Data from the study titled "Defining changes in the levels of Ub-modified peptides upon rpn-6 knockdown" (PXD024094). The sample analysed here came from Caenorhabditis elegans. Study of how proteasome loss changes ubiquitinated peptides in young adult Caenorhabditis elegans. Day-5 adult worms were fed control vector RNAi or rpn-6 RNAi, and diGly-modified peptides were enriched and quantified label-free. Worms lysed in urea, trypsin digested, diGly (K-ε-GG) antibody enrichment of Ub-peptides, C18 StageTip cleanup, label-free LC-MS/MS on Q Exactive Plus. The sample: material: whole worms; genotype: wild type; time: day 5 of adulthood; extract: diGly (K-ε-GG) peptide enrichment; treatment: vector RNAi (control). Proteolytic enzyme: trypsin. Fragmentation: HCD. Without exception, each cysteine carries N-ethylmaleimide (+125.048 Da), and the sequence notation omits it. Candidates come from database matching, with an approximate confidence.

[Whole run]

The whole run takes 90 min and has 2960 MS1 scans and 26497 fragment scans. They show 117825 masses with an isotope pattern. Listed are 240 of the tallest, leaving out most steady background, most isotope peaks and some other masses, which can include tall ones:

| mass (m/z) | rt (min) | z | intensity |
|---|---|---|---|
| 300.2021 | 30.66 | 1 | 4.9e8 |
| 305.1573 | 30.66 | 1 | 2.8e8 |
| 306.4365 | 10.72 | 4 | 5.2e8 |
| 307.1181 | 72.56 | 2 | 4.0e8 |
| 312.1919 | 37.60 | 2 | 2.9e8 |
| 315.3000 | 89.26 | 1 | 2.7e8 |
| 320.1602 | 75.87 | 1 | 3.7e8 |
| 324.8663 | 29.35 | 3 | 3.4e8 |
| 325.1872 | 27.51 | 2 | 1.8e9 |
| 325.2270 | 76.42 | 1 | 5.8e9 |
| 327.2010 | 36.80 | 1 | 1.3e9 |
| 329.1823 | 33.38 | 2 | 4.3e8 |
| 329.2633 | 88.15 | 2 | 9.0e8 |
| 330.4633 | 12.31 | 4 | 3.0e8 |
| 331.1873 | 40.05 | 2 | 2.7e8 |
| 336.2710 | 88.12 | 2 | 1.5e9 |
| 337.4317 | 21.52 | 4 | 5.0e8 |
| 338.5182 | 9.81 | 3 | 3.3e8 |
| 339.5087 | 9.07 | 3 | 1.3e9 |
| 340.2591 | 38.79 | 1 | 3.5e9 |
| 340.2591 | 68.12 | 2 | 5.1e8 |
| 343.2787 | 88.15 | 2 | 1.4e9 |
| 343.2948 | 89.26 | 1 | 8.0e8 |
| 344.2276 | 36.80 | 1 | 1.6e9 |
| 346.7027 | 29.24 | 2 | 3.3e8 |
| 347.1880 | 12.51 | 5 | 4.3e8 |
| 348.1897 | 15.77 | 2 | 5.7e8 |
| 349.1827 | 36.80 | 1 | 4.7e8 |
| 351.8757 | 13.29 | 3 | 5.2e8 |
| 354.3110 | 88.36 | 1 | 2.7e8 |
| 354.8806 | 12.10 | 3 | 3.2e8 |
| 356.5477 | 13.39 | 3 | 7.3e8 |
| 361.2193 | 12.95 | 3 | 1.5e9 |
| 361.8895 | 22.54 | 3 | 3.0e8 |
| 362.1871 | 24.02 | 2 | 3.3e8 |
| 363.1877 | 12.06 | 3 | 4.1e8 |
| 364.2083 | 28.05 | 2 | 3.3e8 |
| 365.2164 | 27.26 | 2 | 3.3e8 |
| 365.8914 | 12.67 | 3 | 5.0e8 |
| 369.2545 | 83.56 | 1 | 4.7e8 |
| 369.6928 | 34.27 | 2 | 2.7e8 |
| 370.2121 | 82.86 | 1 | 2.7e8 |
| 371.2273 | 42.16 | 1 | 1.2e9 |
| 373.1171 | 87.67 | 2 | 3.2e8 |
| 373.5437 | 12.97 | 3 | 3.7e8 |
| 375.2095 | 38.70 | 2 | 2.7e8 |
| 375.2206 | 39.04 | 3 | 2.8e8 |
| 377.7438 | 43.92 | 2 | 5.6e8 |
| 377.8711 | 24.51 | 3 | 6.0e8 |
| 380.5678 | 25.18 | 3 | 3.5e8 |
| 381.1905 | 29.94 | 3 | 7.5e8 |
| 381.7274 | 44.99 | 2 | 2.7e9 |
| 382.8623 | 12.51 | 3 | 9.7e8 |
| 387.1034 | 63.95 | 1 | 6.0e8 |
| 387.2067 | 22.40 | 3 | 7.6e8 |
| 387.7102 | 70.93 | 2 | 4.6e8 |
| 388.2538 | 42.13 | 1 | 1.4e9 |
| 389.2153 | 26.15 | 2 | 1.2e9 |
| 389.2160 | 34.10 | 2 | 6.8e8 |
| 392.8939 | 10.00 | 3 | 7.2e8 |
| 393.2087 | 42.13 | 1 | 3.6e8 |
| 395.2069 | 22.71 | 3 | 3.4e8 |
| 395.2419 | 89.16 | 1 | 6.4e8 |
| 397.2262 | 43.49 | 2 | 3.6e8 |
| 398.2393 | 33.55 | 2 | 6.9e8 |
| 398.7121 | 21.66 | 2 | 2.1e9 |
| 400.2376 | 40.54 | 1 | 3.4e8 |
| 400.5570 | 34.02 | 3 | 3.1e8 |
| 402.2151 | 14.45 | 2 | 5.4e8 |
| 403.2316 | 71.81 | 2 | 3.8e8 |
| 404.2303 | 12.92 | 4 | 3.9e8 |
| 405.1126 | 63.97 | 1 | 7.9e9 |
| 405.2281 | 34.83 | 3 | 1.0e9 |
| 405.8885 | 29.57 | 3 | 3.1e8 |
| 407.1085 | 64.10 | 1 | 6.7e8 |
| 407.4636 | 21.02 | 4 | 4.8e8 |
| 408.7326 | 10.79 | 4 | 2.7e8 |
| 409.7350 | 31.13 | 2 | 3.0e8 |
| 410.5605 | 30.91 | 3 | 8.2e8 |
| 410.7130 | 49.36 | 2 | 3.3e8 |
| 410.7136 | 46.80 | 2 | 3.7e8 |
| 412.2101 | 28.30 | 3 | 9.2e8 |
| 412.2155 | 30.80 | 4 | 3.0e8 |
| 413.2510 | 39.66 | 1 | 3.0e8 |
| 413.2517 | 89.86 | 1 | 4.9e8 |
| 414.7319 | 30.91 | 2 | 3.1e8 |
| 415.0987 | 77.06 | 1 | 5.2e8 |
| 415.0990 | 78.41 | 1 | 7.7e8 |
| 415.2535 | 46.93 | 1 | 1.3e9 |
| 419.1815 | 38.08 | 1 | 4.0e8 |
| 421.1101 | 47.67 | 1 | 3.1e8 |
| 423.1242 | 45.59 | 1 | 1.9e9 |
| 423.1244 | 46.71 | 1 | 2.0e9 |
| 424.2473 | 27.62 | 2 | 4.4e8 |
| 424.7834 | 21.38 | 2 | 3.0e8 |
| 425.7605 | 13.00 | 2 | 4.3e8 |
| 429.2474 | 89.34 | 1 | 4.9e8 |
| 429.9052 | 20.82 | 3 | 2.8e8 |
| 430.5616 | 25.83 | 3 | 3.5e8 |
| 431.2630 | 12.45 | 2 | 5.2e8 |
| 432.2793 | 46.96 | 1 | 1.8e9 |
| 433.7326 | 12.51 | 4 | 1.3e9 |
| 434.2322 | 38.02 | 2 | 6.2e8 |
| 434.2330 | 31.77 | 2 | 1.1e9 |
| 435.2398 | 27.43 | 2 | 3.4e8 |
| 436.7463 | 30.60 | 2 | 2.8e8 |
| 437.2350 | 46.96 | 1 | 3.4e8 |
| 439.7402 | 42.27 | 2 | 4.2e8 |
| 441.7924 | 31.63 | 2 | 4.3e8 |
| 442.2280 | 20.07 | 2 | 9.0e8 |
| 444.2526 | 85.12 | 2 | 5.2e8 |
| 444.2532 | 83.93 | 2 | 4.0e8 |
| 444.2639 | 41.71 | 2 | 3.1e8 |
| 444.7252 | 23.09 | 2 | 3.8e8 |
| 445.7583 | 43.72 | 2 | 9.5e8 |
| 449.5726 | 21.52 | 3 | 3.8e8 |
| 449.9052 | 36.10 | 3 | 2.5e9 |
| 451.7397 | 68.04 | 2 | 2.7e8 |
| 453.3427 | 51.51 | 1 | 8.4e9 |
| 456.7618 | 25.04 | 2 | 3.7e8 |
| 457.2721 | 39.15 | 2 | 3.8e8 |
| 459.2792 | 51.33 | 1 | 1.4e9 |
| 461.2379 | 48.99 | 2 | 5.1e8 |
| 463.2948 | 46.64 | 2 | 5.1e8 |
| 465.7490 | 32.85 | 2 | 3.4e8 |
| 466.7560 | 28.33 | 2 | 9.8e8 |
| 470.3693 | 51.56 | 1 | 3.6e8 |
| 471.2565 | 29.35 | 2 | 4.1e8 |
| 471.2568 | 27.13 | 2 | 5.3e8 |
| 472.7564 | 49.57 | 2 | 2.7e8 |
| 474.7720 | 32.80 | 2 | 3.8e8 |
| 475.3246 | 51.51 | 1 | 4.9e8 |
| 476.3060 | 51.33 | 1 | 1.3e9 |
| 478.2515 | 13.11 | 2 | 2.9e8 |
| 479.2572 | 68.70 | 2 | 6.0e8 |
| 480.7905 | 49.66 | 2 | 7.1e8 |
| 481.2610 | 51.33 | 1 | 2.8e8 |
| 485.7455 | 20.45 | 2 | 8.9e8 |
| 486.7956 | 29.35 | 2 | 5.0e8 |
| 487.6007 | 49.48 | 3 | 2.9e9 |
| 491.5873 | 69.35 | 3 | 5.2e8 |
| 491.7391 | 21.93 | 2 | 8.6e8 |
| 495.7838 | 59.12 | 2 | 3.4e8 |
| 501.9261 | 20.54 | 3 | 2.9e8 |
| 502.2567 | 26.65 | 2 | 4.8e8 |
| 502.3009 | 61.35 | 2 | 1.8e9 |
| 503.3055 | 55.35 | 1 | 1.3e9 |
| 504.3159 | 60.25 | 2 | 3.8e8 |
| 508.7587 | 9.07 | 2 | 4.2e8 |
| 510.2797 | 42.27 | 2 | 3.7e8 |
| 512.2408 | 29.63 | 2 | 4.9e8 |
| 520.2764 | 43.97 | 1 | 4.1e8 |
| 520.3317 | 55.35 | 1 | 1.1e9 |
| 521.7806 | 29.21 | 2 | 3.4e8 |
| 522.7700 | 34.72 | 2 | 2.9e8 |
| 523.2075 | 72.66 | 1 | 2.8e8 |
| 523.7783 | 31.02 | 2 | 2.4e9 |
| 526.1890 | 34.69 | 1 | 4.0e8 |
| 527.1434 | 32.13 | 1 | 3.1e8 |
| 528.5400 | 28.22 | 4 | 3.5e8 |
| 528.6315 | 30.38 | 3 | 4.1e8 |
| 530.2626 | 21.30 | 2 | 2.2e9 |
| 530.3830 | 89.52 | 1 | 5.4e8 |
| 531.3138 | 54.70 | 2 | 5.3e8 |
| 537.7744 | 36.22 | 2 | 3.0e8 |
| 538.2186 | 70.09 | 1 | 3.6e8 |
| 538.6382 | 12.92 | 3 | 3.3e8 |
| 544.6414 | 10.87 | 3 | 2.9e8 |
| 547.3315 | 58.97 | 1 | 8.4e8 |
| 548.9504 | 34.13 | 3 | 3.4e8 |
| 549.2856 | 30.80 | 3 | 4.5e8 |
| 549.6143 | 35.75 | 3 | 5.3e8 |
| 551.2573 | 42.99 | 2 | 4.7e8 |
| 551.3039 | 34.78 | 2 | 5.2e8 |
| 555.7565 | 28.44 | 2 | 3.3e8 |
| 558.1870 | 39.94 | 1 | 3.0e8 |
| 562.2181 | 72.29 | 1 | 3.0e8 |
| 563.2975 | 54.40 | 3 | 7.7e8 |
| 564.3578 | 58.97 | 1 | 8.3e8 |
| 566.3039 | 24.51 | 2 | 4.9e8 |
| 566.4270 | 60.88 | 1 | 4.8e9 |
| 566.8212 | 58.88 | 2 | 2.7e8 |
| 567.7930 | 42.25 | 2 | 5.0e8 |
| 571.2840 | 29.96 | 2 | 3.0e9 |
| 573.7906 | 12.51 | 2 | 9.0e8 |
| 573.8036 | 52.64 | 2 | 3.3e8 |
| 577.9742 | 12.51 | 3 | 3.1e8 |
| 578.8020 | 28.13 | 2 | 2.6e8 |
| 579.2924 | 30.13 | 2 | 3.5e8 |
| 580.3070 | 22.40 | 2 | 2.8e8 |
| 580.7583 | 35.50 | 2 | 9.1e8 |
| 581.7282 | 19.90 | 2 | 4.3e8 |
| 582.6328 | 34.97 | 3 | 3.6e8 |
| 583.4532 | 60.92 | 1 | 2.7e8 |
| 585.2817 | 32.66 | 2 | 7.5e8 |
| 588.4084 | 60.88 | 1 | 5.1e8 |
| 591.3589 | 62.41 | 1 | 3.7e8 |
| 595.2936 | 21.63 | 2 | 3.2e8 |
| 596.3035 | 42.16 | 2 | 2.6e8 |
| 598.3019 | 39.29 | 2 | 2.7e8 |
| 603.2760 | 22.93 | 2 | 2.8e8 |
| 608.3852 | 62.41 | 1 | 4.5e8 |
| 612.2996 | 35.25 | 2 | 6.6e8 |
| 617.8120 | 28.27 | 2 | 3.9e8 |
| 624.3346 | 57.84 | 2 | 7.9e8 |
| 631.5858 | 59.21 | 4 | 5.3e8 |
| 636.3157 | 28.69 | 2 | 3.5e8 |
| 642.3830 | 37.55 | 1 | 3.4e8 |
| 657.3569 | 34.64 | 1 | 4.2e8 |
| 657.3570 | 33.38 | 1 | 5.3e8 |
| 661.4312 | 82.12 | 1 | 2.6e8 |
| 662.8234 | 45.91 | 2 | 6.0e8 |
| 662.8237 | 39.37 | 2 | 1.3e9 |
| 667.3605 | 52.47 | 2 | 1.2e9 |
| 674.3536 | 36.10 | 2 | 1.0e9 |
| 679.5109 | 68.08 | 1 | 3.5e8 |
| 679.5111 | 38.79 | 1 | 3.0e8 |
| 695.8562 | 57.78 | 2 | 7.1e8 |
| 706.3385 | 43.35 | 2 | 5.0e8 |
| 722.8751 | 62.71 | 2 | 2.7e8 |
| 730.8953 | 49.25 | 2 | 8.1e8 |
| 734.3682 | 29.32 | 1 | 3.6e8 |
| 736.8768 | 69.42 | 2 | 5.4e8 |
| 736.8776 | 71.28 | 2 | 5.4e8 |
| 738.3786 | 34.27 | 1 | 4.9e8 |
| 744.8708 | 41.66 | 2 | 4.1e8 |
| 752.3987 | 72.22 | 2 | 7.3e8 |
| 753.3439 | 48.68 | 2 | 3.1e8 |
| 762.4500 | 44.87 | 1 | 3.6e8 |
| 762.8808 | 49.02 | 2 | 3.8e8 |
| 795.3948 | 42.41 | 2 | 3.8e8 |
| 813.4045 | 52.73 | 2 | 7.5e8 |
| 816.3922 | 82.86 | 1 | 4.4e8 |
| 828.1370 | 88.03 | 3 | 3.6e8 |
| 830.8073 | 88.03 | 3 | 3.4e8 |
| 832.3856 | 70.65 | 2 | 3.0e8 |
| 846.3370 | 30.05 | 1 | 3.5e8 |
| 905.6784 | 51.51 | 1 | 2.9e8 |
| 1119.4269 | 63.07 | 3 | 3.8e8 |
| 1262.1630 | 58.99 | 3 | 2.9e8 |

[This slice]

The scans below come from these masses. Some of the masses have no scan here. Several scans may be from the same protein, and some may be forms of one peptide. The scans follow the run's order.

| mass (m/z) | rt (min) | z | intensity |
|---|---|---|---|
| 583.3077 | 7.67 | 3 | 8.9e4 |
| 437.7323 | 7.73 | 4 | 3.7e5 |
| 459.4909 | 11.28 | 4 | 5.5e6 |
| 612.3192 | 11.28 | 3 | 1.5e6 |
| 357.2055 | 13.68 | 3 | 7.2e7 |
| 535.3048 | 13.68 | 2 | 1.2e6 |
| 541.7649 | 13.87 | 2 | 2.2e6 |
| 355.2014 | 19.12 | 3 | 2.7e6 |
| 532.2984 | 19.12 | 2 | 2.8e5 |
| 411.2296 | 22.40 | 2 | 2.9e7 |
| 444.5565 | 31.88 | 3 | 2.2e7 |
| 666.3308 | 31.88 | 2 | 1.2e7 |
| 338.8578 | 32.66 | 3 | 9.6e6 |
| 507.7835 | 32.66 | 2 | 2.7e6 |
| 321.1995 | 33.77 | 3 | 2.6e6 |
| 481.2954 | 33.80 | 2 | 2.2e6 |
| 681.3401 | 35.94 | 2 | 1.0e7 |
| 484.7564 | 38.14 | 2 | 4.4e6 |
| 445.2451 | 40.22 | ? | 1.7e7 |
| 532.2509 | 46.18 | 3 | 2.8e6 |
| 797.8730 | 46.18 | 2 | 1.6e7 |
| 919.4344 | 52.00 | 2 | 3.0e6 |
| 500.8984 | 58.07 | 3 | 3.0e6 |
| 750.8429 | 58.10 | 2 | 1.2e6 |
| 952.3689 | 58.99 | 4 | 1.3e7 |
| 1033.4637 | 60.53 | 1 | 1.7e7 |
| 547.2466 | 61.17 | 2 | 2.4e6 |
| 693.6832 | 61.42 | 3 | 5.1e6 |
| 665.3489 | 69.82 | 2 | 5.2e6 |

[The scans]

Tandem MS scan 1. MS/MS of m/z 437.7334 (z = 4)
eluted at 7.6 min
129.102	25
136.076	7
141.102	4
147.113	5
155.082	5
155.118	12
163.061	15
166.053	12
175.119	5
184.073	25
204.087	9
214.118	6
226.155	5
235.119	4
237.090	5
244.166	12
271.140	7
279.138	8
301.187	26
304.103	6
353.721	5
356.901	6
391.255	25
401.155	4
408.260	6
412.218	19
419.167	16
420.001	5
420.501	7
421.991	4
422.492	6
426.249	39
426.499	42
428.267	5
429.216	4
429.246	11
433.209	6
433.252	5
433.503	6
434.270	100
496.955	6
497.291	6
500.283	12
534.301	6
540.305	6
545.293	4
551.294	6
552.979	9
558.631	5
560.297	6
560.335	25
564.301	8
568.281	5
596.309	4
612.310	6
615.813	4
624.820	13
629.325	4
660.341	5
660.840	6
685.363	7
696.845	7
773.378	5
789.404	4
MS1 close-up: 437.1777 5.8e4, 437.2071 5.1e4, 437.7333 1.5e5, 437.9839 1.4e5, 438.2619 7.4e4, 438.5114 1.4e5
Candidate: IK[GG]EKPHQGSEAQGPK
Certainty: likely
Competing matches: IKEK[GG]PHQGSEAQGPK, unlikely
These differ only in where the modification sits.
Source protein: Coiled-coil domain-containing protein 86 (CELE_F53B2.8, Q95QF1)
Peak assignments for the first candidate:
129.102	y1-H2O
147.113	y1
226.155	y2-H2O
244.166	y2
301.187	y3
412.218	y4-NH3
429.246	y4
500.283	y5
551.294	b9-H2O^2
560.297	b9^2
568.281	y11^2
615.813	b10-H2O^2
624.820	b10^2
629.325	y6
660.341	b11^2
660.840	b11^2 iso1
696.845	y13^2
773.378	y8

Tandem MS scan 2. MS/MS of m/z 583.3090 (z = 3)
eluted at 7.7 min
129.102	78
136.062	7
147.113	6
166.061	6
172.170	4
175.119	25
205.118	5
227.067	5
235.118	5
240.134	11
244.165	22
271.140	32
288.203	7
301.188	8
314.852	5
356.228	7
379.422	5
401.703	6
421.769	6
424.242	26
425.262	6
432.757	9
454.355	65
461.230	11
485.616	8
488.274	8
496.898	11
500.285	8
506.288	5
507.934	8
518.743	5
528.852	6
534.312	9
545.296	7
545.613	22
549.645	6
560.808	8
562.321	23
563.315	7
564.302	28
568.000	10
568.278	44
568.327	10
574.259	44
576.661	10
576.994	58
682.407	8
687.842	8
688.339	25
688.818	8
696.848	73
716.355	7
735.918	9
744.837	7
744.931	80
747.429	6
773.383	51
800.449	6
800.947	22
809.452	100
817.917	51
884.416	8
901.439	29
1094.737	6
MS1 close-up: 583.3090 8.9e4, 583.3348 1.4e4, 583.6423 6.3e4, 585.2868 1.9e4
Candidate: IK[GG]EKPHQGSEAQGPK
Certainty: confident
Competing matches: -
Source protein: Coiled-coil domain-containing protein 86 (CELE_F53B2.8, Q95QF1)
Peak assignments:
129.102	y1-H2O
147.113	y1
244.165	y2
301.188	y3
356.228	b2
424.242	b6^2
488.274	b7^2
500.285	y5
545.613	y14^3
568.278	y11^2
687.842	y13-H2O^2
688.339	y13-NH3^2
696.848	y13^2
716.355	y7
773.383	y8
817.917	y14^2
884.416	y9-NH3
901.439	y9

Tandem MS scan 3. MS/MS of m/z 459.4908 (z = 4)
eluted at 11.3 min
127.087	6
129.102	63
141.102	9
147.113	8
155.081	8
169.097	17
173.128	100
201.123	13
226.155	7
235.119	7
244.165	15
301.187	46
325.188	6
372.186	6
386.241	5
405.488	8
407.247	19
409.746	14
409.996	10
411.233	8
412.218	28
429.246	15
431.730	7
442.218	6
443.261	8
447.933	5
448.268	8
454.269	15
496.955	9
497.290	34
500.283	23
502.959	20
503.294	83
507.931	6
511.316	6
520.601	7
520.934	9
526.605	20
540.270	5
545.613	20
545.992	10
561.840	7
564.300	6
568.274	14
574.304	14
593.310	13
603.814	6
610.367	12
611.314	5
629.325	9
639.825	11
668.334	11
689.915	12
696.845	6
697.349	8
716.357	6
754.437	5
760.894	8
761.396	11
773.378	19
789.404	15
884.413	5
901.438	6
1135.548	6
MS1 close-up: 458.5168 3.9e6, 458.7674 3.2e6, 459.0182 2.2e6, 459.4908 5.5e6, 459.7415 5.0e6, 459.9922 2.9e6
Compared with scan 2, the neutral mass is about 87.03 Da heavier. Recurring here: scan 2's y3, y5, y7, y8, y9, y11^2, y13^2 and y14^3. Shifted by that mass: that scan's b2 to 443.261 (b3 here).
Candidate: SIK[GG]EKPHQGSEAQGPK
Certainty: confident
Competing matches: -
Source protein: Coiled-coil domain-containing protein 86 (CELE_F53B2.8, Q95QF1)
Peak assignments:
127.087	int(GP-CO)
129.102	y1-H2O
147.113	y1
155.081	int(GP)
173.128	a2
201.123	b2
226.155	y2-H2O
235.119	int(PH)
244.165	y2
301.187	y3
372.186	int(K[GG]E)
411.233	y4-H2O
412.218	y4-NH3
429.246	y4
442.218	y9-H2O^2
443.261	b3
500.283	y5
545.613	y14^3
568.274	y11^2
603.814	b10^2
611.314	y6-H2O
629.325	y6
668.334	b11^2
696.845	y13^2
697.349	y13^2 iso1
716.357	y7
773.378	y8
884.413	y9-NH3
901.438	y9
1135.548	y11

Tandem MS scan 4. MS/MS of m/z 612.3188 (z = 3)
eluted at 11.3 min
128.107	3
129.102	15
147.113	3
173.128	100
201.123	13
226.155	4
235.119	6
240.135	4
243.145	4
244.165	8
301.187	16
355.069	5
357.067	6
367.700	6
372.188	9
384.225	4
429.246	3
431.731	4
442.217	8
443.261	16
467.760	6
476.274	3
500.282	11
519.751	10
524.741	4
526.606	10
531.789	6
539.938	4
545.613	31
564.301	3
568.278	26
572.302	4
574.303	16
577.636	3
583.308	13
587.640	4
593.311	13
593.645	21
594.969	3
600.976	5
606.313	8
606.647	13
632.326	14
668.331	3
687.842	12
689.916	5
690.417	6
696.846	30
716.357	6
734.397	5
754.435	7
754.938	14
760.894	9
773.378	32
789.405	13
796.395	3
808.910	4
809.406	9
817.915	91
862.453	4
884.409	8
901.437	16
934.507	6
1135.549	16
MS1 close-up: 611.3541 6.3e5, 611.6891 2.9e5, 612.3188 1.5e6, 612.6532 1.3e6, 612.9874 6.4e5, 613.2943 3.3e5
The same neutral mass as scan 3, at another charge and at about the same time. The peaks in common include that scan's y5, y7, y8, y9, y11, y11^2, y13^2 and y14^3.
Candidate: SIK[GG]EKPHQGSEAQGPK
Certainty: confident
Competing matches: -
Source protein: Coiled-coil domain-containing protein 86 (CELE_F53B2.8, Q95QF1)
Peak assignments:
129.102	y1-H2O
147.113	y1
173.128	a2
201.123	b2
226.155	y2-H2O
235.119	int(PH)
244.165	y2
301.187	y3
372.188	int(K[GG]E)
429.246	y4
442.217	y9-H2O^2
443.261	b3
467.760	b7^2
500.282	y5
519.751	y10^2
531.789	b8^2
545.613	y14^3
568.278	y11^2
572.302	b4
583.308	y15^3
606.313	precursor-H2O^3
606.647	precursor-NH3^3
632.326	y12^2
668.331	b11^2
687.842	y13-H2O^2
696.846	y13^2
716.357	y7
773.378	y8
796.395	b14^2
808.910	y14-H2O^2
809.406	y14-NH3^2
817.915	y14^2
884.409	y9-NH3
901.437	y9
934.507	b7
1135.549	y11

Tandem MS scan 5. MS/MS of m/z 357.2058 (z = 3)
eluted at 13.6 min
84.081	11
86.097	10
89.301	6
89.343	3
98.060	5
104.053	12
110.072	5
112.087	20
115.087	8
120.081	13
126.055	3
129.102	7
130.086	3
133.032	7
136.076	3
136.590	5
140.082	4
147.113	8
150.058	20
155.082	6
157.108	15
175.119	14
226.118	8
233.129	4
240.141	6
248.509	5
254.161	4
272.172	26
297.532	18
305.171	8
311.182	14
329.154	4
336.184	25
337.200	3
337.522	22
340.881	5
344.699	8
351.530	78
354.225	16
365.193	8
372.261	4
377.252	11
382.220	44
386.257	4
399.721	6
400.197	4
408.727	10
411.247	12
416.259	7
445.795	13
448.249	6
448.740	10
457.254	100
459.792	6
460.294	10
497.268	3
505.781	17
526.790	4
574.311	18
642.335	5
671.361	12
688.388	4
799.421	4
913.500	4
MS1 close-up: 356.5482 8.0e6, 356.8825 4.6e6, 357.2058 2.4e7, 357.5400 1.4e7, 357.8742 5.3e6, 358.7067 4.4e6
Candidate: RPGAPYRPR
Certainty: confident
Competing matches: -
Source protein: Protein CDV3 homolog (CELE_F42A10.5, Q20310)
Peak assignments:
112.087	immonium R-NH3
136.076	immonium Y
136.590	y2^2
155.082	int(PG)
157.108	y1-H2O
175.119	y1
226.118	int(PGA)
240.141	b5^2
254.161	b2
272.172	y2
305.171	y8^3
311.182	b3
336.184	y5-NH3^2
344.699	y5^2
351.530	precursor-NH3^3
354.225	a4
365.193	b4-NH3
382.220	b4
399.721	b7^2
408.727	y7^2
411.247	y3-NH3
448.249	b8^2
448.740	y8-NH3^2
457.254	y8^2
574.311	y4-NH3
642.335	b6
671.361	y5-NH3
688.388	y5
799.421	y7-NH3
913.500	y8

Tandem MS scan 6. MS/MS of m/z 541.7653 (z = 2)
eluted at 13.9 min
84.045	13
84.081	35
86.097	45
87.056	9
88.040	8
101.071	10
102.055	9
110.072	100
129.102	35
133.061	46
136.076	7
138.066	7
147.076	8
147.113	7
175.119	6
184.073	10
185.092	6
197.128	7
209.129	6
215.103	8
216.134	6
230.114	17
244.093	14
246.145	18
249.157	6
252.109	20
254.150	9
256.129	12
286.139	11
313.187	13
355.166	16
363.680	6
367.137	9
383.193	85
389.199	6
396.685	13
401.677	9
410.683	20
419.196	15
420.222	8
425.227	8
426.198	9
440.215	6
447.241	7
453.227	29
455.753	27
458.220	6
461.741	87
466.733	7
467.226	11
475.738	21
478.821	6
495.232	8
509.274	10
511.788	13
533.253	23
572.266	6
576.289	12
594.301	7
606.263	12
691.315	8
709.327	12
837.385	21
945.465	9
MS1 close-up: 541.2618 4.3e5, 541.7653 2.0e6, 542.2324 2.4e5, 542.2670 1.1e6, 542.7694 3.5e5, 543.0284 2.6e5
Candidate: HNDKVDQIN
Certainty: confident
Competing matches: -
Source protein: PDZ domain-containing protein (CELE_ZK1321.4, G5EDL9)
Peak assignments:
84.045	immonium Q-NH3
84.081	immonium K-NH3
86.097	immonium L/I
87.056	immonium N
88.040	immonium D
101.071	immonium Q
110.072	immonium H
133.061	y1
215.103	int(VD)
244.093	int(DQ)
246.145	y2
252.109	b2
355.166	b6^2
367.137	b3
410.683	b7-NH3^2
419.196	b7^2
466.733	b8-H2O^2
467.226	b8-NH3^2
475.738	b8^2
495.232	b4
533.253	precursor-NH3^2
576.289	b5-H2O
594.301	b5
691.315	b6-H2O
709.327	b6
837.385	b7
945.465	y8

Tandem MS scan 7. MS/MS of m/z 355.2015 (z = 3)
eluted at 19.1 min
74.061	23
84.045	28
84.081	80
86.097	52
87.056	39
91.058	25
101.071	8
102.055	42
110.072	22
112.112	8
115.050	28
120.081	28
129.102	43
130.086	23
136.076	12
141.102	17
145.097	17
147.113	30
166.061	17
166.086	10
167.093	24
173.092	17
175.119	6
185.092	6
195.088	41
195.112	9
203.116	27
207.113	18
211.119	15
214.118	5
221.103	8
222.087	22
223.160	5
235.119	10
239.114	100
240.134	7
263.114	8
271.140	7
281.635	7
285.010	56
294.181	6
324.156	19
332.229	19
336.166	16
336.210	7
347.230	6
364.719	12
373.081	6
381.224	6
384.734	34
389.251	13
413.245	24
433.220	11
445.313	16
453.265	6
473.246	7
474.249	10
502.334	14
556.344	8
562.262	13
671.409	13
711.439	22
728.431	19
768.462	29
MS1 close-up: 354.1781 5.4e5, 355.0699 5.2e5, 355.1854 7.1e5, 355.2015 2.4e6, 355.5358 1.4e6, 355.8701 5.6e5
Candidate: THPPELK[GG]K
Certainty: confident
Competing matches: -
Source protein: Probable small nuclear ribonucleoprotein G (snr-7, Q9N4G9)
Peak assignments:
74.061	y1^2
84.045	immonium E-H2O
84.081	immonium K-NH3
86.097	immonium L/I
102.055	immonium E
110.072	immonium H
129.102	y1-H2O
130.086	y1-NH3
147.113	y1
211.119	a2
221.103	b2-H2O
239.114	b2
281.635	b5^2
324.156	int(PPE)
336.166	b3
364.719	y5^2
389.251	y2
413.245	y6^2
433.220	b4
502.334	y3
562.262	b5
728.431	y5

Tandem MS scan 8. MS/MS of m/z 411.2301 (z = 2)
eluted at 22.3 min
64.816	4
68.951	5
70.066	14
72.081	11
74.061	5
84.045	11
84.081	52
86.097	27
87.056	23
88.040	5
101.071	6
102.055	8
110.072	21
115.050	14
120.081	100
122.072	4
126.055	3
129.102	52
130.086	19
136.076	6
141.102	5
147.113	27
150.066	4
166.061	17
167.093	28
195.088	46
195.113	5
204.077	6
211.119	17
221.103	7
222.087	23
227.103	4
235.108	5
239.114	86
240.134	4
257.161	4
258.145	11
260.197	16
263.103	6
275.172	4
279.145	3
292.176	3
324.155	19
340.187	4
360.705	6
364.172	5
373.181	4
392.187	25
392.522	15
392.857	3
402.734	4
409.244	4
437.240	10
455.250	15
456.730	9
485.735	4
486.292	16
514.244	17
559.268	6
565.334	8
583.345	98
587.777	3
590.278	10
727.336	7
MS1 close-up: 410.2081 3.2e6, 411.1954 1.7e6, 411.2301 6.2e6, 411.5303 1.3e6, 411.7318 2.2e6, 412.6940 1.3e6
Compared with scan 7, the neutral mass is about 242.14 Da lighter. Recurring here: scan 7's b2 and y1. Moved by the same mass, divided by the ion's charge: scan 7's y3 to 260.197 (y2 here), y5 to 486.292 (y4 here), y6^2 to 292.176 (y5^2 here).
Candidate: THPPELK
Certainty: probable
Competing matches: -
Source protein: Probable small nuclear ribonucleoprotein G (snr-7, Q9N4G9)
Peak assignments:
70.066	immonium P
74.061	a1
84.045	immonium E-H2O
84.081	immonium K-NH3
86.097	immonium L/I
102.055	immonium E
110.072	immonium H
129.102	y1-H2O
130.086	y1-NH3
147.113	y1
211.119	a2
221.103	b2-H2O
239.114	b2
260.197	y2
292.176	y5^2
324.155	int(PPE)
340.187	int(PEL)
360.705	y6^2
437.240	int(PPEL)
486.292	y4
565.334	y5-H2O
583.345	y5

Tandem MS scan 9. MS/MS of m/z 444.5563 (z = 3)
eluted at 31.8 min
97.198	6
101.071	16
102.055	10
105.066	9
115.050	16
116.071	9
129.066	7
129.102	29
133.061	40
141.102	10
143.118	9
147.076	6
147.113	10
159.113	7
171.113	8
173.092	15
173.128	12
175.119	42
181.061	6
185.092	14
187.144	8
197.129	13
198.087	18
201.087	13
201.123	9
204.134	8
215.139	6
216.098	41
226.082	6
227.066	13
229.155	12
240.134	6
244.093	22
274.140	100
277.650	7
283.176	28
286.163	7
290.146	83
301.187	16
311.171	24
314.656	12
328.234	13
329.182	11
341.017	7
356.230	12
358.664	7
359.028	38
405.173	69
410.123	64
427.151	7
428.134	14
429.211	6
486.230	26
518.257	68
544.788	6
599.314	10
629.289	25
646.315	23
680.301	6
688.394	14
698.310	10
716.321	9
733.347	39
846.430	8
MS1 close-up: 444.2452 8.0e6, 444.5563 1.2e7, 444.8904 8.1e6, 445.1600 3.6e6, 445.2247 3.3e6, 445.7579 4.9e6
Candidate: DQK[GG]LSQLDDR
Certainty: confident
Competing matches: -
Source protein: Synaptobrevin-1 (snb-1, O02495)
Peak assignments:
101.071	immonium Q
173.128	int(LS-CO)
175.119	y1
201.123	int(LS)
216.098	a2
226.082	b2-H2O
227.066	b2-NH3
244.093	b2
290.146	y2
311.171	int(LSQ-H2O)
314.656	y5-H2O^2
328.234	int(K[GG]L-CO)
329.182	int(LSQ)
356.230	int(K[GG]L)
358.664	y6-NH3^2
405.173	y3
486.230	b3
518.257	y4
544.788	y8^2
599.314	b4
629.289	y5-NH3
646.315	y5
716.321	y6-NH3
733.347	y6
846.430	y7

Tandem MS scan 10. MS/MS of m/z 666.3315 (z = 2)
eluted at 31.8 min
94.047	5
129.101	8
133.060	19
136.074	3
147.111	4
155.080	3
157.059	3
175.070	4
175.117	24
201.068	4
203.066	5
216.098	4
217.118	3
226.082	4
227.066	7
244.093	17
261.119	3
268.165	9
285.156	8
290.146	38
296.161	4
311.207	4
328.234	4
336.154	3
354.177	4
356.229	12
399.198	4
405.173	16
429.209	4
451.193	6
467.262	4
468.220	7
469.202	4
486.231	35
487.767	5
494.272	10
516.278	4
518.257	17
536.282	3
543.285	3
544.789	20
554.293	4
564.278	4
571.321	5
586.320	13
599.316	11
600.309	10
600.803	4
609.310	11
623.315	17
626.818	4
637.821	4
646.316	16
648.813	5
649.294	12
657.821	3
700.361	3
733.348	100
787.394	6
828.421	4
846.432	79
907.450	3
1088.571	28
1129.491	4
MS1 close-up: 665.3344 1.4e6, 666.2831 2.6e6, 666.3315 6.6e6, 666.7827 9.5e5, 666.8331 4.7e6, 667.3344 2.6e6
The same neutral mass as scan 9, at another charge and at about the same time. The peaks in common include that scan's y1, y2, y3, y4, y5, y6, y7 and y8^2.
Candidate: DQK[GG]LSQLDDR
Certainty: confident
Competing matches: -
Source protein: Synaptobrevin-1 (snb-1, O02495)
Peak assignments:
175.117	y1
216.098	a2
226.082	b2-H2O
227.066	b2-NH3
244.093	b2
290.146	y2
328.234	int(K[GG]L-CO)
356.229	int(K[GG]L)
405.173	y3
468.220	b3-H2O
469.202	b3-NH3
486.231	b3
518.257	y4
544.789	y8^2
571.321	a4
599.316	b4
600.309	y9-NH3^2
646.316	y5
657.821	precursor-NH3^2
733.348	y6
828.421	y7-H2O
846.432	y7
1088.571	y8

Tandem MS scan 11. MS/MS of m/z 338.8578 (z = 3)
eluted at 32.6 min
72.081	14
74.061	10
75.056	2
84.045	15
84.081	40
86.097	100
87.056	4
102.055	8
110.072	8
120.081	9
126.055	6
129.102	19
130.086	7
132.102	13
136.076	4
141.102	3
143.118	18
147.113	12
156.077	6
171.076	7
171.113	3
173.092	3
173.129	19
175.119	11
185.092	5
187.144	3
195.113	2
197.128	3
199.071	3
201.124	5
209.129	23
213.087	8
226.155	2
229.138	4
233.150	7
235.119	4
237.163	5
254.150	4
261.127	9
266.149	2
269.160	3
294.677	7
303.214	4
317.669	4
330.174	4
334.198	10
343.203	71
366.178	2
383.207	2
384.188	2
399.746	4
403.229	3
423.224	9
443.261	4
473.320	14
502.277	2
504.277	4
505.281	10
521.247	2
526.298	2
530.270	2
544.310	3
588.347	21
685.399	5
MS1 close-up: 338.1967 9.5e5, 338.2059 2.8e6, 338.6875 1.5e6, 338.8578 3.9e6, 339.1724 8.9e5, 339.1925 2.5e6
Candidate: ESLPDGIKR
Certainty: confident
Competing matches: -
Source protein: Adenosylhomocysteinase (ahcy-1, P27604)
Peak assignments:
84.045	immonium E-H2O
84.081	immonium K-NH3
86.097	immonium L/I
102.055	a1
143.118	int(GI-CO)
171.113	int(GI)
173.129	int(SL-CO)
175.119	y1
185.092	int(PD-CO)
199.071	b2-H2O
201.124	int(SL)
213.087	int(PD)
229.138	y6^3
237.163	y4^2
294.677	y5^2
303.214	y2
334.198	y6-H2O^2
343.203	y6^2
399.746	y7^2
443.261	y8^2
473.320	y4
588.347	y5
685.399	y6

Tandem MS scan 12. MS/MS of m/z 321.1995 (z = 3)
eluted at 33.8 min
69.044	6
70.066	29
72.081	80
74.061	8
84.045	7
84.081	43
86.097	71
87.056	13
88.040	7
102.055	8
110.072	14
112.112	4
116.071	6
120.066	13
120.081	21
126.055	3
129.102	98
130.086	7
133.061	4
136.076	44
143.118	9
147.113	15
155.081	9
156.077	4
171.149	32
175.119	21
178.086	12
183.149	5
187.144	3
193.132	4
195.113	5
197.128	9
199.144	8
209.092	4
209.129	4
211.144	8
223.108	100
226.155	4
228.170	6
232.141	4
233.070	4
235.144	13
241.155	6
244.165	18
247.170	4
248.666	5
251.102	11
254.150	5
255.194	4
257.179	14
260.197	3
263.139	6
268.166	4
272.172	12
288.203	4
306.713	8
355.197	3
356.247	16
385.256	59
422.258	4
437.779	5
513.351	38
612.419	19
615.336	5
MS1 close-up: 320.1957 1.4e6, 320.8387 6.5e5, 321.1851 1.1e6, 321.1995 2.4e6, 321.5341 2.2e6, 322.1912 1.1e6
Candidate: SYVVKPIR
Certainty: confident
Competing matches: -
Source protein: Methionine aminopeptidase 2 (map-2, H1UBK1)
Peak assignments:
70.066	immonium P
72.081	immonium V
84.081	immonium K-NH3
86.097	immonium L/I
136.076	immonium Y
171.149	int(VV-CO)
175.119	y1
183.149	int(PI-CO)
193.132	y3^2
199.144	int(VV)
211.144	int(PI)
223.108	a2
226.155	int(KP)
228.170	int(VK)
235.144	int(YV-CO)
248.666	y4-NH3^2
251.102	b2
257.179	y4^2
263.139	int(YV)
288.203	y2
306.713	y5^2
356.247	y6^2
385.256	y3
437.779	y7^2
513.351	y4
612.419	y5

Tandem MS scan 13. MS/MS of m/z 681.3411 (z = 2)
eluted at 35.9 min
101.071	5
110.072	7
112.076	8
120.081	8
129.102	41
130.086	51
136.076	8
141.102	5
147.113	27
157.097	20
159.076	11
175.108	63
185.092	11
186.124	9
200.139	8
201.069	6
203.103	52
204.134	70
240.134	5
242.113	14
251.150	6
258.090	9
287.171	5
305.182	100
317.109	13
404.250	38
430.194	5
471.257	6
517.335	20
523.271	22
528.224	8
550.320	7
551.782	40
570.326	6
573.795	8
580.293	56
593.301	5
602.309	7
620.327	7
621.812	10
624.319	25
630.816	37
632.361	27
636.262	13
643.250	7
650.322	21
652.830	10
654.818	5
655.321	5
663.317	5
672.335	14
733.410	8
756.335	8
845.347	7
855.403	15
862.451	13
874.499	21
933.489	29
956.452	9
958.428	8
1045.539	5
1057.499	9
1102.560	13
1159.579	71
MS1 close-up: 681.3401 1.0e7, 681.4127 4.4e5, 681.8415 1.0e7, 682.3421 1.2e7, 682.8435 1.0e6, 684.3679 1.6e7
Candidate: TTGCK[GG]DIVTGK
Certainty: confident
Competing matches: -
Source protein: Adenosylhomocysteinase (ahcy-1, P27604)
Peak assignments:
129.102	y1-H2O
130.086	y1-NH3
147.113	y1
159.076	int(TG)
175.108	a2
185.092	b2-H2O
186.124	y2-H2O
203.103	b2
204.134	y2
242.113	b3-H2O
287.171	y3-H2O
305.182	y3
404.250	y4
471.257	int(K[GG]DI)
517.335	y5
528.224	int(GCK[GG])
551.782	y8^2
570.326	int(K[GG]DIV)
580.293	y9^2
621.812	y10-H2O^2
630.816	y10^2
632.361	y6
643.250	int(GCK[GG]D)
672.335	precursor-H2O^2
845.347	b6
874.499	y7
958.428	b7
1057.499	b8
1102.560	y8
1159.579	y9

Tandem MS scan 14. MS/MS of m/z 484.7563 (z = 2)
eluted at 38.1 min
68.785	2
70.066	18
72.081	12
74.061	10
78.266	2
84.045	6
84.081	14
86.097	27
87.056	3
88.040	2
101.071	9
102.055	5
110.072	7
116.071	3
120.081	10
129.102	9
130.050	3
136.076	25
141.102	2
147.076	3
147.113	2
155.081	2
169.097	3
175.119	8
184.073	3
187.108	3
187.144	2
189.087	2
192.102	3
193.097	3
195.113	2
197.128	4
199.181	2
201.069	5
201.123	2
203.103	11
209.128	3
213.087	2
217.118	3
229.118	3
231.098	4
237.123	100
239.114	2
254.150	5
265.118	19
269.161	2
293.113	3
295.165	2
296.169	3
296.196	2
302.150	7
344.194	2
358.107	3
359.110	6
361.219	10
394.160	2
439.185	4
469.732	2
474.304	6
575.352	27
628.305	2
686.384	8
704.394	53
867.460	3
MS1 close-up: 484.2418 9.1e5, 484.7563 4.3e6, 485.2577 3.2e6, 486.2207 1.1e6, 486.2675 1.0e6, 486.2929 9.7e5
Candidate: TYETISVR
Certainty: confident
Competing matches: -
Source protein: PDZ domain-containing protein (CELE_ZK1321.4, G5EDL9)
Peak assignments:
72.081	immonium V
74.061	a1
84.045	immonium E-H2O
86.097	immonium L/I
102.055	immonium E
136.076	immonium Y
169.097	int(SV-H2O)
175.119	y1
187.108	int(SV)
201.123	int(IS)
203.103	int(ET-CO)
213.087	int(ET-H2O)
231.098	int(ET)
237.123	a2
265.118	b2
293.113	int(YE)
344.194	y3-NH3
361.219	y3
394.160	b3
474.304	y4
575.352	y5
686.384	y6-H2O
704.394	y6
867.460	y7

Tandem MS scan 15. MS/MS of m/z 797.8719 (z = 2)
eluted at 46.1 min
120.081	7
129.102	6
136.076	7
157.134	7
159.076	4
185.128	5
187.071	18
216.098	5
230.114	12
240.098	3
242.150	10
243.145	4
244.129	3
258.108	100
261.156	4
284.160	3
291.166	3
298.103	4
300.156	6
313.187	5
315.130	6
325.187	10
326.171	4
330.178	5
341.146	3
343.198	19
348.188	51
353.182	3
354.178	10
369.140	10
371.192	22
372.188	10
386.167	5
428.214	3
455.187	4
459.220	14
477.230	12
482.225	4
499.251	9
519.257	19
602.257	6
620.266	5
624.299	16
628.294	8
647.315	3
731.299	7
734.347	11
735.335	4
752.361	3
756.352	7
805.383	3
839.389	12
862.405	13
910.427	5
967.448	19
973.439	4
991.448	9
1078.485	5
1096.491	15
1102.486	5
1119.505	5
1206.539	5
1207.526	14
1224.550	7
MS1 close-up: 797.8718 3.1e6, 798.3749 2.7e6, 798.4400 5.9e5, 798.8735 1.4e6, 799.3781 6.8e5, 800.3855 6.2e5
Candidate: ADALQEGASQFEK[GG]S
Certainty: confident
Competing matches: -
Source protein: Synaptobrevin-1 (snb-1, O02495)
Peak assignments:
120.081	immonium F
157.134	int(AL-CO)
159.076	a2
185.128	int(AL)
187.071	b2
216.098	int(SQ)
230.114	a3
240.098	b3-H2O
242.150	int(LQ)
258.108	b3
300.156	int(DAL)
313.187	int(ALQ)
315.130	int(QEG)
330.178	y2-H2O
343.198	a4
348.188	y2
353.182	b4-H2O
354.178	int(EK[GG]-H2O)
371.192	b4
372.188	int(EK[GG])
386.167	int(QEGA)
428.214	int(DALQ)
459.220	y3-H2O
477.230	y3
482.225	b5-NH3
499.251	b5
519.257	int(FEK[GG])
624.299	y4
628.294	b6
647.315	int(QFEK[GG])
734.347	y5-H2O
735.335	y5-NH3
752.361	y5
756.352	b8
839.389	y6
910.427	y7
967.448	y8
1078.485	y9-H2O
1096.491	y9
1206.539	y10-H2O
1207.526	y10-NH3
1224.550	y10

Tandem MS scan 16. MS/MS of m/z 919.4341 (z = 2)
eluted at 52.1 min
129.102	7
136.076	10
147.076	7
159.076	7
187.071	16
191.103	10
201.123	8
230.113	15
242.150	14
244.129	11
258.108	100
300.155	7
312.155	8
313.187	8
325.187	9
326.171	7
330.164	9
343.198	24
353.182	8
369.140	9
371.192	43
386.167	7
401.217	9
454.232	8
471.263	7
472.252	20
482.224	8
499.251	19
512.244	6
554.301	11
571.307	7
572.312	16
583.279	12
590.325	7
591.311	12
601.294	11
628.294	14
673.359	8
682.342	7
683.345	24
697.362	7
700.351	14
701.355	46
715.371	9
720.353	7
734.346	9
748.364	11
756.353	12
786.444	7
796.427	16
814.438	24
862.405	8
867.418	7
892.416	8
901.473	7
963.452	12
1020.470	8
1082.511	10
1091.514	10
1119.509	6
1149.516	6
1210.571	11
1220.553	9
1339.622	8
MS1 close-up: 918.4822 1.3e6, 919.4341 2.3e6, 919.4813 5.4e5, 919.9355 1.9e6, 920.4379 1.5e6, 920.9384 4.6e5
Relative to scan 15, this peptide measures about 243.12 Da heavier. The peaks in common include that scan's b2, b3, b4, b5, b6 and b8. Moved by the same mass: that scan's y2 to 591.311 (y5 here), y3 to 720.353 (y6 here), y4 to 867.418 (y7 here), y6 to 1082.511 (y9 here), y8 to 1210.571 (y11 here).
Candidate: ADALQEGASQFEK[GG]SAAT
Certainty: confident
Competing matches: -
Source protein: Synaptobrevin-1 (snb-1, O02495)
Peak assignments:
159.076	a2
187.071	b2
191.103	y2
230.113	a3
244.129	y3-H2O
258.108	b3
300.155	int(DAL)
313.187	int(ALQ)
343.198	a4
353.182	b4-H2O
371.192	b4
386.167	int(QEGA)
401.217	int(K[GG]SA)
472.252	int(K[GG]SAA)
482.224	b5-NH3
499.251	b5
591.311	y5
628.294	b6
720.353	y6
734.346	y13^2
756.353	b8
867.418	y7
1082.511	y9
1210.571	y11
1339.622	y12

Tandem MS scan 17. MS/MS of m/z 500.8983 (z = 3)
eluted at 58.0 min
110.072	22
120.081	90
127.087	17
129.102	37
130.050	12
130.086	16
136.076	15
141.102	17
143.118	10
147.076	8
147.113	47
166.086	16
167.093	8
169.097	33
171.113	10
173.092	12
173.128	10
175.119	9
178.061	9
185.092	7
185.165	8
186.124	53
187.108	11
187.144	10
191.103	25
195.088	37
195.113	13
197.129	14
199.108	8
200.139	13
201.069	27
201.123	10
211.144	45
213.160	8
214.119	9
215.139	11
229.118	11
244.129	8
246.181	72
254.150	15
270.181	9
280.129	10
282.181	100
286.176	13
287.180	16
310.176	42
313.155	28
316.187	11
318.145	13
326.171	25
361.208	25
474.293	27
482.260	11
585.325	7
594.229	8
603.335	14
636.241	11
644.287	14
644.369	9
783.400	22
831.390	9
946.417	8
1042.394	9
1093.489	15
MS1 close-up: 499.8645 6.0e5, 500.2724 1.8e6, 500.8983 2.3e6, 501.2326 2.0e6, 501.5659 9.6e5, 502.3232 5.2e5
Candidate: NVGHFDCEIDVK
Certainty: confident
Competing matches: -
Source protein: Adenosylhomocysteinase (ahcy-1, P27604)
Peak assignments:
110.072	immonium H
120.081	immonium F
129.102	y1-H2O
130.086	y1-NH3
147.113	y1
186.124	a2
214.119	b2
246.181	y2
361.208	y3
474.293	y4
585.325	y5-H2O
603.335	y5
644.287	y10^2
831.390	y6
946.417	y7
1093.489	y8

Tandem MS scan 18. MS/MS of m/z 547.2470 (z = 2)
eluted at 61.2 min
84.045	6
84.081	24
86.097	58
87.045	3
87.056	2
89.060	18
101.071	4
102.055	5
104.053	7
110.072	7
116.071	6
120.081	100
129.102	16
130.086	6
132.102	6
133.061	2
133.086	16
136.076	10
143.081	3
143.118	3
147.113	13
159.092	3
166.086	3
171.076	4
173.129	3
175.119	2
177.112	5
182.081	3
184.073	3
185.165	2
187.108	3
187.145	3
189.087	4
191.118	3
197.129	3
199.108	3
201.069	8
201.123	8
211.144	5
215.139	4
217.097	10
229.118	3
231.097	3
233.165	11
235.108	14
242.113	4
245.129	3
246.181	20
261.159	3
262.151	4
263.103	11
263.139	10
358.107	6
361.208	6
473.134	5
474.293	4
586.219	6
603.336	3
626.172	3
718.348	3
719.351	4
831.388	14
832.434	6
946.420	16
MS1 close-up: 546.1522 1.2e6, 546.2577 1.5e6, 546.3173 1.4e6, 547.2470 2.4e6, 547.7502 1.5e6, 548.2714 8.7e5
Relative to scan 17, the neutral mass is about 407.19 Da lighter. Recurring here: scan 17's y1, y2, y3, y4, y5, y6 and y7.
Candidate: FDCEIDVK
Certainty: confident
Competing matches: -
Source protein: Adenosylhomocysteinase (ahcy-1, P27604)
Peak assignments:
84.045	immonium E-H2O
84.081	immonium K-NH3
86.097	immonium L/I
102.055	immonium E
120.081	immonium F
129.102	y1-H2O
130.086	y1-NH3
147.113	y1
201.123	int(ID-CO)
229.118	int(ID)
235.108	a2
246.181	y2
263.103	b2
358.107	int(CE)
361.208	y3
473.134	int(DCE)
474.293	y4
586.219	int(DCEI)
603.336	y5
831.388	y6
946.420	y7

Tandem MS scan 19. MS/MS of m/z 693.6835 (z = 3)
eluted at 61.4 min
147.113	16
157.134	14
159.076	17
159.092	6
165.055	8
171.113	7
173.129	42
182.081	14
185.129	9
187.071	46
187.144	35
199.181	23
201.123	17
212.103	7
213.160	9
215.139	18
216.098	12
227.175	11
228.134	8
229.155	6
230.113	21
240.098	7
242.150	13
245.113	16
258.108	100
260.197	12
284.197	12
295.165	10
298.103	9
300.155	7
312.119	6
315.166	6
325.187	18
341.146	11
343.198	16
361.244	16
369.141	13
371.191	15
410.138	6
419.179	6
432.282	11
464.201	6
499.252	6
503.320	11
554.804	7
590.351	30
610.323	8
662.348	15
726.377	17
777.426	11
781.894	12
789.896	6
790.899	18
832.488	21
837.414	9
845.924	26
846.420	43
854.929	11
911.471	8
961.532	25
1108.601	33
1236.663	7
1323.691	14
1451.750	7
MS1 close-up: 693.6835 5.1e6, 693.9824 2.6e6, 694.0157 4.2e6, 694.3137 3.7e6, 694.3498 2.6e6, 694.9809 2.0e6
Relative to scan 16, the neutral mass is about 241.18 Da heavier. Recurring here: scan 16's b2, b3, b4 and b5. Moved by the same mass: that scan's y2 to 432.282 (y4 here), y5 to 832.488 (y7 here), y6 to 961.532 (y8 here), y7 to 1108.601 (y9 here), y9 to 1323.691 (y11 here).
Candidate: ADALQEGASQFEK[GG]SAATLK
Certainty: confident
Competing matches: -
Source protein: Synaptobrevin-1 (snb-1, O02495)
Peak assignments:
147.113	y1
157.134	int(AL-CO)
159.076	a2
185.129	int(AL)
187.071	b2
187.144	int(TL-CO)
215.139	int(TL)
216.098	int(SQ)
230.113	a3
240.098	b3-H2O
242.150	int(LQ)
258.108	b3
260.197	y2
300.155	int(DAL)
343.198	a4
361.244	y3
371.191	b4
432.282	y4
499.252	b5
503.320	y5
554.804	y9^2
590.351	y6
610.323	y10-NH3^2
662.348	y11^2
726.377	y13^2
781.894	y14-H2O^2
790.899	y14^2
832.488	y7
845.924	y15-H2O^2
846.420	y15-NH3^2
854.929	y15^2
911.471	y16^2
961.532	y8
1108.601	y9
1236.663	y10
1323.691	y11
1451.750	y13

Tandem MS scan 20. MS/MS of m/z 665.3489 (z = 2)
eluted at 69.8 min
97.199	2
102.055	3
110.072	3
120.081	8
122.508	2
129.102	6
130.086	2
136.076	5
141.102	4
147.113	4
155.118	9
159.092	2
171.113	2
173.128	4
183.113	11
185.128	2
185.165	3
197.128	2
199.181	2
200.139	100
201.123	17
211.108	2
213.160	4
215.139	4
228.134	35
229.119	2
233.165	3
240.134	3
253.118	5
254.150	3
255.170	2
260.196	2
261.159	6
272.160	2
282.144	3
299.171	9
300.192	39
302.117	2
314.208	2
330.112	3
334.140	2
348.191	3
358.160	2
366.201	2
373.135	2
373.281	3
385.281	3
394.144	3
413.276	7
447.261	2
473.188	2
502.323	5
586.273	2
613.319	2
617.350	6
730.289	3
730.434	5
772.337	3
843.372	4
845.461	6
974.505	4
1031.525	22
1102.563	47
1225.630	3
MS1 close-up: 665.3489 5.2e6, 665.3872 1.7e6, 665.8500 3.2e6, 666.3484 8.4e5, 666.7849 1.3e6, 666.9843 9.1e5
Candidate: NIAGEDIDELLK
Certainty: confident
Competing matches: -
Source protein: AIP3 domain-containing protein (C14F11.4, B3WFT8)
Peak assignments:
102.055	immonium E
129.102	y1-H2O
130.086	y1-NH3
147.113	y1
185.128	int(IA)
200.139	a2
201.123	int(DI-CO)
211.108	b2-NH3
228.134	b2
229.119	int(DI)
260.196	y2
282.144	b3-NH3
299.171	b3
358.160	int(EDI)
373.135	int(AGED)
373.281	y3
473.188	int(EDID)
502.323	y4
617.350	y5
730.434	y6
845.461	y7
974.505	y8
1031.525	y9
1102.563	y10

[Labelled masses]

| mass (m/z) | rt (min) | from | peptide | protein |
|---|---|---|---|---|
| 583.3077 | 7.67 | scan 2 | IK[GG]EKPHQGSEAQGPK | Coiled-coil domain-containing protein 86 (Q95QF1) |
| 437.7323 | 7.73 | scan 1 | IK[GG]EKPHQGSEAQGPK (site uncertain) | Coiled-coil domain-containing protein 86 (Q95QF1) |
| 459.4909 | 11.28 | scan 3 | SIK[GG]EKPHQGSEAQGPK | Coiled-coil domain-containing protein 86 (Q95QF1) |
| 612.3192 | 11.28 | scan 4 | SIK[GG]EKPHQGSEAQGPK | Coiled-coil domain-containing protein 86 (Q95QF1) |
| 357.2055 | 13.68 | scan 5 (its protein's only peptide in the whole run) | RPGAPYRPR | Protein CDV3 homolog (Q20310) (rests on one peptide) |
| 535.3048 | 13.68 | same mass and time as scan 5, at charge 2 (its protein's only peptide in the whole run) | RPGAPYRPR | Protein CDV3 homolog (Q20310) (rests on one peptide) |
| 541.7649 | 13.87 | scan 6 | HNDKVDQIN | PDZ domain-containing protein (G5EDL9) |
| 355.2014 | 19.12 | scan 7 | THPPELK[GG]K | snr-7 |
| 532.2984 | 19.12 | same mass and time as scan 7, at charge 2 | THPPELK[GG]K | snr-7 |
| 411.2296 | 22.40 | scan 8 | THPPELK | snr-7 |
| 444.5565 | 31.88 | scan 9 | DQK[GG]LSQLDDR | snb-1 |
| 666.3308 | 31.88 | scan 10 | DQK[GG]LSQLDDR | snb-1 |
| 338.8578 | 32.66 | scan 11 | ESLPDGIKR | ahcy-1 |
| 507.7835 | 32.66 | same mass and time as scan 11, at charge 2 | ESLPDGIKR | ahcy-1 |
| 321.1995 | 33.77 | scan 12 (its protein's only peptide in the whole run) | SYVVKPIR | map-2 (rests on one peptide) |
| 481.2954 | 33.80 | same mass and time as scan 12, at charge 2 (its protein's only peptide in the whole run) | SYVVKPIR | map-2 (rests on one peptide) |
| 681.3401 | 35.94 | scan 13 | TTGCK[GG]DIVTGK | ahcy-1 |
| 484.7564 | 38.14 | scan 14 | TYETISVR | PDZ domain-containing protein (G5EDL9) |
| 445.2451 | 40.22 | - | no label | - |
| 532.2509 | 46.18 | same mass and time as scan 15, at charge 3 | ADALQEGASQFEK[GG]S | snb-1 |
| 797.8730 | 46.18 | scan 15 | ADALQEGASQFEK[GG]S | snb-1 |
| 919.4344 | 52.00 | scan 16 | ADALQEGASQFEK[GG]SAAT | snb-1 |
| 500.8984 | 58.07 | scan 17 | NVGHFDCEIDVK | ahcy-1 |
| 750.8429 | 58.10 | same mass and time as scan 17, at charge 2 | NVGHFDCEIDVK | ahcy-1 |
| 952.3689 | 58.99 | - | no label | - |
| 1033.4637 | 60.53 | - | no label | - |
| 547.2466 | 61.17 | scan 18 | FDCEIDVK | ahcy-1 |
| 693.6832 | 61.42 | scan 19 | ADALQEGASQFEK[GG]SAATLK | snb-1 |
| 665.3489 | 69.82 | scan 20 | NIAGEDIDELLK | C14F11.4 |

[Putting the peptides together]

- Scans 1, 2, 3 and 4: 2 peptides of Coiled-coil domain-containing protein 86 (CELE_F53B2.8, Q95QF1). These scans cover residues 126-141 of its 184 residues.
- Scans 6 and 14: 2 peptides of PDZ domain-containing protein (CELE_ZK1321.4, G5EDL9). These scans cover residues 8-15 and 54-62 of its 429 residues.
- Scans 7 and 8: 2 peptides of Probable small nuclear ribonucleoprotein G (snr-7, Q9N4G9). These scans cover residues 4-11 of its 77 residues.
- Scans 9, 10, 15, 16 and 19: 4 peptides of Synaptobrevin-1 (snb-1, O02495). These scans cover residues 49-77 of its 109 residues.
- Scans 11, 13, 17 and 18: 4 peptides of Adenosylhomocysteinase (ahcy-1, P27604). These scans cover residues 199-207, 277-287 and 300-311 of its 437 residues.